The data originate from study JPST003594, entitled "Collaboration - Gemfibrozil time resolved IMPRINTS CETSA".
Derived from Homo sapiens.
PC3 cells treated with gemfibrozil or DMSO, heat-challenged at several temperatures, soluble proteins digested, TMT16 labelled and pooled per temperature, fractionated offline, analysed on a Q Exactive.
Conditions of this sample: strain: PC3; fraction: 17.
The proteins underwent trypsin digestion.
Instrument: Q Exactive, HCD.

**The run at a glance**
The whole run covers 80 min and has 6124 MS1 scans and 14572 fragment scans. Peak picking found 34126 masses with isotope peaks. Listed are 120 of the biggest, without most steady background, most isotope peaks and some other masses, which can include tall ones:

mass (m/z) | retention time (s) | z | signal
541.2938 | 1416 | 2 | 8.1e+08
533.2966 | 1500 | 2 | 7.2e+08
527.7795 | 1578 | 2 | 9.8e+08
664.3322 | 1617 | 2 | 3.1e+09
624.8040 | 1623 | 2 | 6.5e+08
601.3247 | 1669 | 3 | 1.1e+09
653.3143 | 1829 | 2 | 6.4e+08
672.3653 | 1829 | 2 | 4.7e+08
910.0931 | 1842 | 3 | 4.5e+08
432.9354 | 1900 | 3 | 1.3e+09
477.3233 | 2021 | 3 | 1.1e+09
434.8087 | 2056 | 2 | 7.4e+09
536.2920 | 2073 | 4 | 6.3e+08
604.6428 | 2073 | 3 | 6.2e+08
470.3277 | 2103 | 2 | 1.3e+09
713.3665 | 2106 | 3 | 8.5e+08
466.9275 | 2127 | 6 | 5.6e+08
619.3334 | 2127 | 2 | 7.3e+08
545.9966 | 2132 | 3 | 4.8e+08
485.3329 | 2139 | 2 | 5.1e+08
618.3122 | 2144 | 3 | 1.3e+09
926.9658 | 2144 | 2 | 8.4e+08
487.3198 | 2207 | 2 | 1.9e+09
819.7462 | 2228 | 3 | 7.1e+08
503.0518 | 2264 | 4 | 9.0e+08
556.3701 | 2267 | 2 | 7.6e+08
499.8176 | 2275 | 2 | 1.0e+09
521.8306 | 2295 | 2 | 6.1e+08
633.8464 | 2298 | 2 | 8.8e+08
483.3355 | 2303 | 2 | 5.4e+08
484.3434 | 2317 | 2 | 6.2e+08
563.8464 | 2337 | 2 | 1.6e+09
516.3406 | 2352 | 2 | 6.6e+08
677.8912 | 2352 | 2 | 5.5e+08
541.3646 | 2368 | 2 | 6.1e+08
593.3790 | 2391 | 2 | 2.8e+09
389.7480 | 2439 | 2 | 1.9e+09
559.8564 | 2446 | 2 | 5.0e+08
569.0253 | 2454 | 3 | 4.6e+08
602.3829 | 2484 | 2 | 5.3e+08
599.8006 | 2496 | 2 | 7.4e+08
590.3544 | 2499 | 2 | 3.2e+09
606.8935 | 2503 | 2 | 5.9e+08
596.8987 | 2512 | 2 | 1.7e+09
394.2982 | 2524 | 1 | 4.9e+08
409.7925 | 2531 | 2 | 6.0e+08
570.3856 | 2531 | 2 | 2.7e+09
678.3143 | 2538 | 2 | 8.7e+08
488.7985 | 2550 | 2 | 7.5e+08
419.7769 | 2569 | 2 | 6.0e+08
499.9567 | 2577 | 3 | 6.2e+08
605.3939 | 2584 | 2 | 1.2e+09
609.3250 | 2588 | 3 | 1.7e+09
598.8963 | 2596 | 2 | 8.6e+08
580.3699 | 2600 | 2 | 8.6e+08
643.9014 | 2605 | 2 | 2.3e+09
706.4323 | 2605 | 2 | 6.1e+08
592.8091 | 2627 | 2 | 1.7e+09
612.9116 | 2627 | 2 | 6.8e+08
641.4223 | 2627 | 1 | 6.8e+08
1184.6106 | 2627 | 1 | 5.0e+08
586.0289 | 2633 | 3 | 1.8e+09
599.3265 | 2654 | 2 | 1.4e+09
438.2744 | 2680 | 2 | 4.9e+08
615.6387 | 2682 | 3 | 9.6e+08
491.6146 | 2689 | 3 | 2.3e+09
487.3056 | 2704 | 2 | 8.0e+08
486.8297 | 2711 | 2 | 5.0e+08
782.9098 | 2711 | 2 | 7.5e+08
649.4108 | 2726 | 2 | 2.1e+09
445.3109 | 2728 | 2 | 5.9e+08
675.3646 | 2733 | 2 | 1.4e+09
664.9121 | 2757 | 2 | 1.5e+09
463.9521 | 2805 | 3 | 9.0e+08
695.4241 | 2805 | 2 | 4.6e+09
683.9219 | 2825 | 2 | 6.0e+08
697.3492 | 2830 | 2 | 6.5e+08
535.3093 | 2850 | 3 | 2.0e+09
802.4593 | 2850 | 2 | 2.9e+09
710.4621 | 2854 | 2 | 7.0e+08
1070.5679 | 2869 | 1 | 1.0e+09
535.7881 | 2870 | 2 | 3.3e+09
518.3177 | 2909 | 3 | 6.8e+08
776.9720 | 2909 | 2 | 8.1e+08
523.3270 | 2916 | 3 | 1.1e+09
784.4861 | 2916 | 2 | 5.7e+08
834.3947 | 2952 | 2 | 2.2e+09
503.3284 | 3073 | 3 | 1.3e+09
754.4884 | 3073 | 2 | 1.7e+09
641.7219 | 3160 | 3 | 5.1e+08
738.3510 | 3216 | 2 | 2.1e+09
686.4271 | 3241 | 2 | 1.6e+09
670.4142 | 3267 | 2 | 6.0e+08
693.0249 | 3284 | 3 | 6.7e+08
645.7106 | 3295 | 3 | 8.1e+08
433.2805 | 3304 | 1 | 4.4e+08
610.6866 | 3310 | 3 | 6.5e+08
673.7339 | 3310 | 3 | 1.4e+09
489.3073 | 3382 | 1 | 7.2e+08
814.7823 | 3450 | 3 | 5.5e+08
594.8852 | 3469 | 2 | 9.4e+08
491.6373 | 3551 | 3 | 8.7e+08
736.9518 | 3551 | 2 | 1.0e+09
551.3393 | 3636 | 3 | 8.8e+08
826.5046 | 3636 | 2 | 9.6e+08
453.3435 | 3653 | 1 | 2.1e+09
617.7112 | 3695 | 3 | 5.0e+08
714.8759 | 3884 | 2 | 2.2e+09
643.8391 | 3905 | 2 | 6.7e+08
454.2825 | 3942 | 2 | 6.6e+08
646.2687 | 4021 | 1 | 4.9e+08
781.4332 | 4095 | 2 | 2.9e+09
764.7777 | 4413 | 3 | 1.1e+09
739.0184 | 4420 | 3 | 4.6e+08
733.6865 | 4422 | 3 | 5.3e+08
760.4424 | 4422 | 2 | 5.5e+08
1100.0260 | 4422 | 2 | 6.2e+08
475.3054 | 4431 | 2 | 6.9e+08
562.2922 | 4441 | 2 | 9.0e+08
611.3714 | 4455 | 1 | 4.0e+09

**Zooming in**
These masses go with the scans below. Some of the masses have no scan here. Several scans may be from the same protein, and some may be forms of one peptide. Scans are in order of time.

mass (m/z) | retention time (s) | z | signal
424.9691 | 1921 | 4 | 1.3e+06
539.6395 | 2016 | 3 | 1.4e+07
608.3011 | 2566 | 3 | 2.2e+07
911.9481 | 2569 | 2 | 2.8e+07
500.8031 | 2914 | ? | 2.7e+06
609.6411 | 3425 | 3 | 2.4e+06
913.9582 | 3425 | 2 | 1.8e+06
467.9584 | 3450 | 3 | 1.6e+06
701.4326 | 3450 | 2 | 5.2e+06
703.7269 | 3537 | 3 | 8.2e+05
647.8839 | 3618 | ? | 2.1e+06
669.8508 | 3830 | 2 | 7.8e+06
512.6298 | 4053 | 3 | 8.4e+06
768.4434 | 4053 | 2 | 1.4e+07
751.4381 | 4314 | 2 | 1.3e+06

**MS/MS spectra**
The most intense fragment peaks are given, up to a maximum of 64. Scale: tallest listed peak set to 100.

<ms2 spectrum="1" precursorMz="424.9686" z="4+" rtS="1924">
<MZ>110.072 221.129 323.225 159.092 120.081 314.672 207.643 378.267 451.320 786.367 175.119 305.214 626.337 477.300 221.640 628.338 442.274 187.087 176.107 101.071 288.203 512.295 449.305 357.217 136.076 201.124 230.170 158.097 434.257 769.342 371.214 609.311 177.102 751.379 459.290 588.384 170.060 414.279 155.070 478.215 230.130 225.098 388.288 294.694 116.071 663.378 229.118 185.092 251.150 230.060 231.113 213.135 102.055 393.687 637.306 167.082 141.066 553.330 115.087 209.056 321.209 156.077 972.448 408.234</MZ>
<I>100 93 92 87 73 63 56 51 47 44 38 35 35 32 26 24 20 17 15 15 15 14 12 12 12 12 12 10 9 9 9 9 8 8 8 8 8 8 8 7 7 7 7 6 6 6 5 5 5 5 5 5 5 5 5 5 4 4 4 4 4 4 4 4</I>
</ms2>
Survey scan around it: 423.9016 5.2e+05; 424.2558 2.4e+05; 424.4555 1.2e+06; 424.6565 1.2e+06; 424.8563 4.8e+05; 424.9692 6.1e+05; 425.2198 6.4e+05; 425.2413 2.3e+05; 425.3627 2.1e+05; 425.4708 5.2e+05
Ranked matches: {"[TMTpro]-TFTAWC[Carbamidomethyl]NSHLR": 0.99}
From: Alpha-actinin-1 (ACTN1, P12814) (or a close relative)
Matched peaks: 175.119 (y1), 288.203 (y2), 213.135 (y3^2+), 512.295 (y4), 626.337 (y5), 786.367 (y6), 393.687 (y6^2+), 972.448 (y7), 553.330 (b2), 408.234 (y3-17), 609.311 (y5-17), 769.342 (y6-17), 478.215 (y7-17^2+), 378.267 (a1), 110.072 (imm H), 120.081 (imm F), 159.092 (imm W), 305.214 (whole tag)

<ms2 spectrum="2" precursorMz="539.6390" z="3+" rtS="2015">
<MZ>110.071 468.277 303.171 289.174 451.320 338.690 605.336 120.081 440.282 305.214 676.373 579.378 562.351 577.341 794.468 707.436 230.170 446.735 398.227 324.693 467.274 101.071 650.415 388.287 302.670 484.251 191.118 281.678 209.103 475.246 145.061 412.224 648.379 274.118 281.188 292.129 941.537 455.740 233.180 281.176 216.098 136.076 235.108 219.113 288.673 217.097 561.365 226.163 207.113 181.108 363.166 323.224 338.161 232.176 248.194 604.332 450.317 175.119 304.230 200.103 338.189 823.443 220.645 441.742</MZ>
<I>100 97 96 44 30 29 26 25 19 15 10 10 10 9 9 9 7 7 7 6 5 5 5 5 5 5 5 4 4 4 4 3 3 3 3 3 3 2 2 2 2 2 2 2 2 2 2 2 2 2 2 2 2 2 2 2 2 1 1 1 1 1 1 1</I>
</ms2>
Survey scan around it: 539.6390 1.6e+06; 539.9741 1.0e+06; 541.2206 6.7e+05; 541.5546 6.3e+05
Ranked matches: {"[TMTpro]-YHAFSGAQK[TMTpro]": 0.99}
From: Alpha-actinin-1 (ACTN1, P12814) (or a close relative)
Matched peaks: 451.320 (y1), 226.163 (y1^2+), 579.378 (y2), 650.415 (y3), 707.436 (y4), 794.468 (y5), 941.537 (y6), 468.277 (b1), 605.336 (b2), 303.171 (b2^2+), 676.373 (b3), 338.690 (b3^2+), 823.443 (b4), 412.224 (b4^2+), 455.740 (b5^2+), 484.251 (b6^2+), 561.365 (y2-18), 562.351 (y2-17), 281.678 (y2-17^2+), 446.735 (b5-18^2+), 475.246 (b6-18^2+), 440.282 (a1), 577.341 (a2), 648.379 (a3), 145.061 (internal-SG), 181.108 (internal-HA-28), 191.118 (internal-AF-28), 200.103 (internal-AQ), 207.113 (internal-FS-28), 209.103 (internal-HA), 216.098 (internal-SGA), 217.097 (internal-FS-18), 219.113 (internal-AF), 235.108 (internal-FS), 274.118 (internal-FSG-18), 292.129 (internal-FSG), 363.166 (internal-AFSG), 101.071 (imm Q), 110.071 (imm H), 120.081 (imm F), 136.076 (imm Y), 305.214 (whole tag)

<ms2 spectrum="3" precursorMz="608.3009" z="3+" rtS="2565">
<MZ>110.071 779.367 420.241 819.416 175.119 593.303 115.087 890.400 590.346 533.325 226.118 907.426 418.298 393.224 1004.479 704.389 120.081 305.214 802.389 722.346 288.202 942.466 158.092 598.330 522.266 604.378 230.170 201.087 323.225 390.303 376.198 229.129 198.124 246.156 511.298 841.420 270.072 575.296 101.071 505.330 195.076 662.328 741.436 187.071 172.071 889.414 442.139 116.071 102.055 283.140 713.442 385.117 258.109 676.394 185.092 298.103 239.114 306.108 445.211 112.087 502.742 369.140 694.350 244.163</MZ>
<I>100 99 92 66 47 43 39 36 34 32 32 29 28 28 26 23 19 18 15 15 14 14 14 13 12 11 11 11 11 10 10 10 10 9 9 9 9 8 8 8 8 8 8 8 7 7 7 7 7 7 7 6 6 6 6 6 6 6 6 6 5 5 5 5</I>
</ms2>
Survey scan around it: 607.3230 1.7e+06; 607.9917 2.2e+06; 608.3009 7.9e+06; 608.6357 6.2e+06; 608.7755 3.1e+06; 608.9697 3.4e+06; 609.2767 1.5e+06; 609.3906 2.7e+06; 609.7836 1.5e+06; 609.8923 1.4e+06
Ranked matches: {"[TMTpro]-DIGNDPQGEAEFAR": 0.99}
From: Alpha-actinin-1 (ACTN1, P12814)
Matched peaks: 175.119 (y1), 246.156 (y2), 393.224 (y3), 522.266 (y4), 593.303 (y5), 722.346 (y6), 779.367 (y7), 907.426 (y8), 1004.479 (y9), 502.742 (y9^2+), 420.241 (b1), 533.325 (b2), 590.346 (b3), 704.389 (b4), 819.416 (b5), 158.092 (y1-17), 229.129 (y2-17), 376.198 (y3-17), 575.296 (y5-18), 889.414 (y8-18), 890.400 (y8-17), 445.211 (y8-18^2+), 802.389 (b5-17), 505.330 (a2), 676.394 (a4), 172.071 (internal-GN), 187.071 (internal-GE), 198.124 (internal-PQ-28), 201.087 (internal-EA), 226.118 (internal-PQ), 258.109 (internal-GEA), 283.140 (internal-PQG), 101.071 (imm Q), 102.055 (imm E), 112.087 (imm R-17), 120.081 (imm F), 305.214 (whole tag)

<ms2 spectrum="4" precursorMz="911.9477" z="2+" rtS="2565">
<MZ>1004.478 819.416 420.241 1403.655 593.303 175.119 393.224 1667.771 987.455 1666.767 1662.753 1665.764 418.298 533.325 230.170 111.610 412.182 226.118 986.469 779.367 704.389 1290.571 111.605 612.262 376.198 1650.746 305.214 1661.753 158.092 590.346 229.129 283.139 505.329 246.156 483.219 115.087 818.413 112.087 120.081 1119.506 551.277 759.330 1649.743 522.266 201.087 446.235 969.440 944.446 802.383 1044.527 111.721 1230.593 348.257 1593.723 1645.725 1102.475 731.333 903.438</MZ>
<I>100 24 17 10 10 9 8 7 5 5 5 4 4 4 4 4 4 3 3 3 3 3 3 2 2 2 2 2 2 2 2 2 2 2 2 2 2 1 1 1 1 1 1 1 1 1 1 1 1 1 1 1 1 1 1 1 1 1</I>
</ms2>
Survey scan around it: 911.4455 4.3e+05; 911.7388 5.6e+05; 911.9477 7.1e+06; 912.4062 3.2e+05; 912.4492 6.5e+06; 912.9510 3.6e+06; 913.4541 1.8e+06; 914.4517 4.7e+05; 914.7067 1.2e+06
The same neutral mass as scan 3, at another charge and at about the same time. The peaks in common include scan 3's b5, y1, y2, y3, y4, y5, y7 and y9.
Ranked matches: {"[TMTpro]-DIGNDPQGEAEFAR": 0.99}
From: Alpha-actinin-1 (ACTN1, P12814)
Matched peaks: 175.119 (y1), 246.156 (y2), 393.224 (y3), 522.266 (y4), 593.303 (y5), 779.367 (y7), 1004.478 (y9), 1119.506 (y10), 1290.571 (y12), 1403.655 (y13), 420.241 (b1), 533.325 (b2), 590.346 (b3), 704.389 (b4), 819.416 (b5), 1044.527 (b7), 1230.593 (b9), 158.092 (y1-17), 229.129 (y2-17), 376.198 (y3-17), 986.469 (y9-18), 987.455 (y9-17), 1102.475 (y10-17), 802.383 (b5-17), 505.329 (a2), 903.438 (p-17^2+), 201.087 (internal-EA), 226.118 (internal-PQ), 283.139 (internal-PQG), 412.182 (internal-PQGE), 483.219 (internal-PQGEA), 612.262 (internal-PQGEAE), 112.087 (imm R-17), 120.081 (imm F), 305.214 (whole tag)

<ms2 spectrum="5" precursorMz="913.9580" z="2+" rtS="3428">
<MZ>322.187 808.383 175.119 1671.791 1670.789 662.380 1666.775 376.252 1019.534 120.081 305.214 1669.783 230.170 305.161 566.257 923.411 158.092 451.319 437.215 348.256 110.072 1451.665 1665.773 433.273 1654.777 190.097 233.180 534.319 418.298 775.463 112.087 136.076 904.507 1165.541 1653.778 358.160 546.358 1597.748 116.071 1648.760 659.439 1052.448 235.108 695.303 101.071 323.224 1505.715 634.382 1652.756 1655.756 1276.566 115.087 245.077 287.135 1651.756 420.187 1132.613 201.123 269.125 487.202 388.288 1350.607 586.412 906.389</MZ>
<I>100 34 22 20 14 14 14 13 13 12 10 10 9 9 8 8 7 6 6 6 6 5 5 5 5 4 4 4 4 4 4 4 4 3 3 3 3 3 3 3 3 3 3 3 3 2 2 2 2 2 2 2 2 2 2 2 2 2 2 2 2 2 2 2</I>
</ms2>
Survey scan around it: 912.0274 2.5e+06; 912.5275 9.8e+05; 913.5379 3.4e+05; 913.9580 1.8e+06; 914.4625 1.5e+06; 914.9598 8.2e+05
Ranked matches: {"[TMTpro]-AGTQIEN[Deamidated]IEEDFR": 0.99}
From: Alpha-actinin-1 (ACTN1, P12814) (or a close relative)
Matched peaks: 175.119 (y1), 322.187 (y2), 437.215 (y3), 566.257 (y4), 695.303 (y5), 808.383 (y6), 923.411 (y7), 1052.448 (y8), 1165.541 (y9), 1451.665 (y12), 376.252 (b1), 433.273 (b2), 534.319 (b3), 662.380 (b4), 775.463 (b5), 904.507 (b6), 1019.534 (b7), 1132.613 (b8), 158.092 (y1-17), 305.161 (y2-17), 420.187 (y3-17), 906.389 (y7-17), 1276.566 (y10-17), 348.256 (a1), 634.382 (a4), 245.077 (internal-EN[Deamidated]), 269.125 (internal-GTQ-18), 287.135 (internal-GTQ), 358.160 (internal-IEN[Deamidated]), 487.202 (internal-EN[Deamidated]IE), 101.071 (imm Q), 112.087 (imm R-17), 120.081 (imm F), 305.214 (whole tag)

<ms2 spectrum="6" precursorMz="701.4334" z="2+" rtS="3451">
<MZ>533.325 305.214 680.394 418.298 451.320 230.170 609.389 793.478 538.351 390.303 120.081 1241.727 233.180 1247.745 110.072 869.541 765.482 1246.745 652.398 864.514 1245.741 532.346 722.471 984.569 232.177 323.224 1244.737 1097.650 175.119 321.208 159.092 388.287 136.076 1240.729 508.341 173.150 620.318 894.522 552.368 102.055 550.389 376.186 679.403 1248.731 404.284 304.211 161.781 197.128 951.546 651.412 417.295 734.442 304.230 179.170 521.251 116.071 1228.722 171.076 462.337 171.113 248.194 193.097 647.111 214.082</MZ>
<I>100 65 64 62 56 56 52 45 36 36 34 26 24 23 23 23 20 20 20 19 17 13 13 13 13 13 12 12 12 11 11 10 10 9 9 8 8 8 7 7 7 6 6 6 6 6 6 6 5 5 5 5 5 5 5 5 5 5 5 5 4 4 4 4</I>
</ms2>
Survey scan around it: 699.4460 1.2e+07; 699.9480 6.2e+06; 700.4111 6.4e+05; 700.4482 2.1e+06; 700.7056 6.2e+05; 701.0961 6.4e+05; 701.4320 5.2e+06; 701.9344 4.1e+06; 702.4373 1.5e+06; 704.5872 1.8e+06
Ranked matches: {"[TMTpro]-LDFIASK[TMTpro]": 0.99}
From: Alpha-actinin-1 (ACTN1, P12814) (or a close relative)
Matched peaks: 451.320 (y1), 538.351 (y2), 609.389 (y3), 722.471 (y4), 869.541 (y5), 984.569 (y6), 418.298 (b1), 533.325 (b2), 680.394 (b3), 793.478 (b4), 864.514 (b5), 951.546 (b6), 390.303 (a1), 652.398 (a3), 765.482 (a4), 376.186 (internal-DFI), 120.081 (imm F), 305.214 (whole tag)

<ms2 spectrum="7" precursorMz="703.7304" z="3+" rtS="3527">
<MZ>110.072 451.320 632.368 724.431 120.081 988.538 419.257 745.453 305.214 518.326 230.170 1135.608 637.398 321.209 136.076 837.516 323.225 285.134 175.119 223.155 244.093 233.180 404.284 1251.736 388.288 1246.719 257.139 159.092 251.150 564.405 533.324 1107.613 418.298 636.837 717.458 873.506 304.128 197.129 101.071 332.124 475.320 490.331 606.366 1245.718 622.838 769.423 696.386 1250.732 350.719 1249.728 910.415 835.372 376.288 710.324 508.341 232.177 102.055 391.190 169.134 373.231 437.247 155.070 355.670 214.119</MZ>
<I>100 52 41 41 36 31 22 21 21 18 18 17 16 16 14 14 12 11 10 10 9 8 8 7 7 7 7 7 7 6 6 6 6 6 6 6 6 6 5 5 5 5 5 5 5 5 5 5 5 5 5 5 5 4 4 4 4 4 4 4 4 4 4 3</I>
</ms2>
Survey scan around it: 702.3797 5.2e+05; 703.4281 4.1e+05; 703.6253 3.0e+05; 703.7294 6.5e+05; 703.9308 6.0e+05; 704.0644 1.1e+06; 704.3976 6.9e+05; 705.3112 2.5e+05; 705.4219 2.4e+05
Ranked matches: {"[TMTpro]-NVNIQN[Deamidated]FHISWK[TMTpro]": 0.98}
From: Alpha-actinin-1 (ACTN1, P12814)
Matched peaks: 451.320 (y1), 637.398 (y2), 724.431 (y3), 837.516 (y4), 419.257 (b1), 518.326 (b2), 632.368 (b3), 745.453 (b4), 873.506 (b5), 988.538 (b6), 1135.608 (b7), 636.837 (b8^2+), 490.331 (a2), 717.458 (a4), 1107.613 (a7), 214.119 (internal-VN), 223.155 (internal-HI-28), 244.093 (internal-QN[Deamidated]), 251.150 (internal-HI), 257.139 (internal-FH-28), 285.134 (internal-FH), 101.071 (imm Q), 110.072 (imm H), 120.081 (imm F), 159.092 (imm W), 305.214 (whole tag)

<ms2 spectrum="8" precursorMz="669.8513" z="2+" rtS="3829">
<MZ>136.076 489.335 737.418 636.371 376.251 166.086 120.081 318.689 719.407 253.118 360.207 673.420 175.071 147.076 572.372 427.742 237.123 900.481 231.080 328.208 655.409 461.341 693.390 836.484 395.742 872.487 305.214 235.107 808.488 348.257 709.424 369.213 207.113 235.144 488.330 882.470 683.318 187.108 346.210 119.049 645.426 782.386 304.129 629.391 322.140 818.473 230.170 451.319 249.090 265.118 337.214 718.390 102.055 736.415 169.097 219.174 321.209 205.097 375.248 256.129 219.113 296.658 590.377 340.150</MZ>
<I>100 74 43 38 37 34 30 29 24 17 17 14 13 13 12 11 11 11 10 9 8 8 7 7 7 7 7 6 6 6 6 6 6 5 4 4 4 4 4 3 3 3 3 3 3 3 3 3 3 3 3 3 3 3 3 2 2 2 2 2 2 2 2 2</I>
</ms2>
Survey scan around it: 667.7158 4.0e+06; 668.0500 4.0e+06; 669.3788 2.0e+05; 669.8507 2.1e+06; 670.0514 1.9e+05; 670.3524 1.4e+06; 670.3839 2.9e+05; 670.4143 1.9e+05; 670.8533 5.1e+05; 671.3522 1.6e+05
Ranked matches: {"[TMTpro]-AIM[Oxidation]TYVSSF": 0.99}
From: Alpha-actinin-1 (ACTN1, P12814) (or a close relative)
Matched peaks: 166.086 (y1), 253.118 (y2), 340.150 (y3), 376.251 (b1), 489.335 (b2), 636.371 (b3), 737.418 (b4), 900.481 (b5), 235.107 (y2-18), 322.140 (y3-18), 572.372 (b3-64), 673.420 (b4-64), 719.407 (b4-18), 836.484 (b5-64), 882.470 (b5-18), 348.257 (a1), 461.341 (a2), 709.424 (a4), 872.487 (a5), 147.076 (internal-SS-28), 169.097 (internal-VS-18), 175.071 (internal-SS), 187.108 (internal-VS), 231.080 (internal-M[Oxidation]T-18), 237.123 (internal-TY-28), 249.090 (internal-M[Oxidation]T), 265.118 (internal-TY), 120.081 (imm F), 136.076 (imm Y), 305.214 (whole tag)

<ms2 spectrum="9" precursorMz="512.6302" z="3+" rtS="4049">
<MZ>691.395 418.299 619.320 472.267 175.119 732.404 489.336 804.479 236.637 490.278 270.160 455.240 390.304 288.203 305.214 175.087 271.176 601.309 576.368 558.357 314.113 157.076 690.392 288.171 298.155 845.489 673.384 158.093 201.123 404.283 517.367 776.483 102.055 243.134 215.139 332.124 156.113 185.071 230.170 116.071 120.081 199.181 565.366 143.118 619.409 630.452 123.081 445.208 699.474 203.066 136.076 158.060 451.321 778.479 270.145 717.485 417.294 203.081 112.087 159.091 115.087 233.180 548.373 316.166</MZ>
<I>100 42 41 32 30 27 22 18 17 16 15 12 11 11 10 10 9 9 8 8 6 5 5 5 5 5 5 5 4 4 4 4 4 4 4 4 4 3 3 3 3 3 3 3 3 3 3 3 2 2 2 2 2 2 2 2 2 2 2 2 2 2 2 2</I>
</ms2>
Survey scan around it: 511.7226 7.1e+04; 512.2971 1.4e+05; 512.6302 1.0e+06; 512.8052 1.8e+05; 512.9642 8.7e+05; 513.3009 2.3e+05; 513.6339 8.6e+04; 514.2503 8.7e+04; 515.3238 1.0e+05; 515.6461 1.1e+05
Ranked matches: {"[TMTpro]-LASDLLEW[Oxidation]IR": 0.90}
From: Alpha-actinin-1 (ACTN1, P12814) (or a close relative)
Matched peaks: 175.119 (y1), 288.203 (y2), 490.278 (y3), 619.320 (y4), 732.404 (y5), 845.489 (y6), 418.299 (b1), 489.336 (b2), 576.368 (b3), 691.395 (b4), 804.479 (b5), 158.093 (y1-17), 271.176 (y2-17), 472.267 (y3-18), 601.309 (y4-18), 558.357 (b3-18), 673.384 (b4-18), 390.304 (a1), 548.373 (a3), 776.483 (a5), 203.066 (internal-SD), 215.139 (internal-LE-28), 243.134 (internal-LE), 288.171 (internal-W[Oxidation]I-28), 314.113 (internal-EW[Oxidation]-18), 316.166 (internal-W[Oxidation]I), 332.124 (internal-EW[Oxidation]), 445.208 (internal-LEW[Oxidation]), 102.055 (imm E), 112.087 (imm R-17), 159.091 (imm W), 305.214 (whole tag)

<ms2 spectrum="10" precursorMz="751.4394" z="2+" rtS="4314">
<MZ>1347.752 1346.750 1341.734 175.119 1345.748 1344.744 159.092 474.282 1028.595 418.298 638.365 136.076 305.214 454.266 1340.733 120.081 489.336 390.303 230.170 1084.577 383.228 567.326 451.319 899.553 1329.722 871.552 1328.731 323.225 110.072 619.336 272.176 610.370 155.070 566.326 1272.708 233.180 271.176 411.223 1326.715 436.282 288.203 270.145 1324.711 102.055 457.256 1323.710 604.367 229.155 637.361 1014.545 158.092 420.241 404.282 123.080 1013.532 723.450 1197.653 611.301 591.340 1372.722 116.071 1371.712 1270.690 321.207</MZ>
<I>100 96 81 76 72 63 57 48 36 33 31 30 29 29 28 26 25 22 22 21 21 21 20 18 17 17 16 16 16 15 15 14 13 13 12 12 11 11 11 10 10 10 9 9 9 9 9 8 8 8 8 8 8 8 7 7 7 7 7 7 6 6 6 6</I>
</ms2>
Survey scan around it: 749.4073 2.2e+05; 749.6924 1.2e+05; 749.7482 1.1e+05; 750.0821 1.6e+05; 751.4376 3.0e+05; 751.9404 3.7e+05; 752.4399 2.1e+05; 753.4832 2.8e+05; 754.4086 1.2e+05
Ranked matches: {"[TMTpro]-LAS[Dehydrated]DLLEWIR": 0.50, "[TMTpro]-LASD[Dehydrated]LLEWIR": 0.40}
Too few site-determining ions to place the modification firmly.
From: Alpha-actinin-1 (ACTN1, P12814) (or a close relative)
Matched peaks, assuming the first: 175.119 (y1), 288.203 (y2), 474.282 (y3), 1013.532 (y8), 1084.577 (y9), 418.298 (b1), 489.336 (b2), 899.553 (b6), 1028.595 (b7), 158.092 (y1-17), 271.176 (y2-17), 457.256 (y3-17), 390.303 (a1), 871.552 (a6), 411.223 (internal-S[Dehydrated]DLL), 102.055 (imm E), 159.092 (imm W), 305.214 (whole tag)

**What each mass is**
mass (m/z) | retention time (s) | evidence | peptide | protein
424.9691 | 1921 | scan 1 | [TMTpro]-TFTAWC[Carbamidomethyl]NSHLR | ACTN1 (or a close relative)
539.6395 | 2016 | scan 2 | [TMTpro]-YHAFSGAQK[TMTpro] | ACTN1 (or a close relative)
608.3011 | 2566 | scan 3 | [TMTpro]-DIGNDPQGEAEFAR | ACTN1
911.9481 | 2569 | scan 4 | [TMTpro]-DIGNDPQGEAEFAR | ACTN1
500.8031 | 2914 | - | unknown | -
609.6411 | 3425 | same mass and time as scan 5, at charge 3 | [TMTpro]-AGTQIEN[Deamidated]IEEDFR | ACTN1 (or a close relative)
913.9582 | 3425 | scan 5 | [TMTpro]-AGTQIEN[Deamidated]IEEDFR | ACTN1 (or a close relative)
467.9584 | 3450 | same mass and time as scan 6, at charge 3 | [TMTpro]-LDFIASK[TMTpro] | ACTN1 (or a close relative)
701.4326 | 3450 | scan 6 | [TMTpro]-LDFIASK[TMTpro] | ACTN1 (or a close relative)
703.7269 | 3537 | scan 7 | [TMTpro]-NVNIQN[Deamidated]FHISWK[TMTpro] | ACTN1
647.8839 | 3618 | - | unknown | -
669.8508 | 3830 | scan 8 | [TMTpro]-AIM[Oxidation]TYVSSF | ACTN1 (or a close relative)
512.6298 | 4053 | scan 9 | [TMTpro]-LASDLLEW[Oxidation]IR | ACTN1 (or a close relative)
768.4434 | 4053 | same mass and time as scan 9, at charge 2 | [TMTpro]-LASDLLEW[Oxidation]IR | ACTN1 (or a close relative)
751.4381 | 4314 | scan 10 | [TMTpro]-LAS[Dehydrated]DLLEWIR (site uncertain) | ACTN1 (or a close relative)

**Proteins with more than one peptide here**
- Scans 1, 2, 3, 4, 5, 6, 7, 8, 9 and 10: 8 peptides of Alpha-actinin-1 (ACTN1, P12814). These scans cover residues 36-46, 48-60, 97-103, 163-174, 237-254, 282-291 and 781-794 of its 892 residues. 6 of the peptides could also come from a close relative.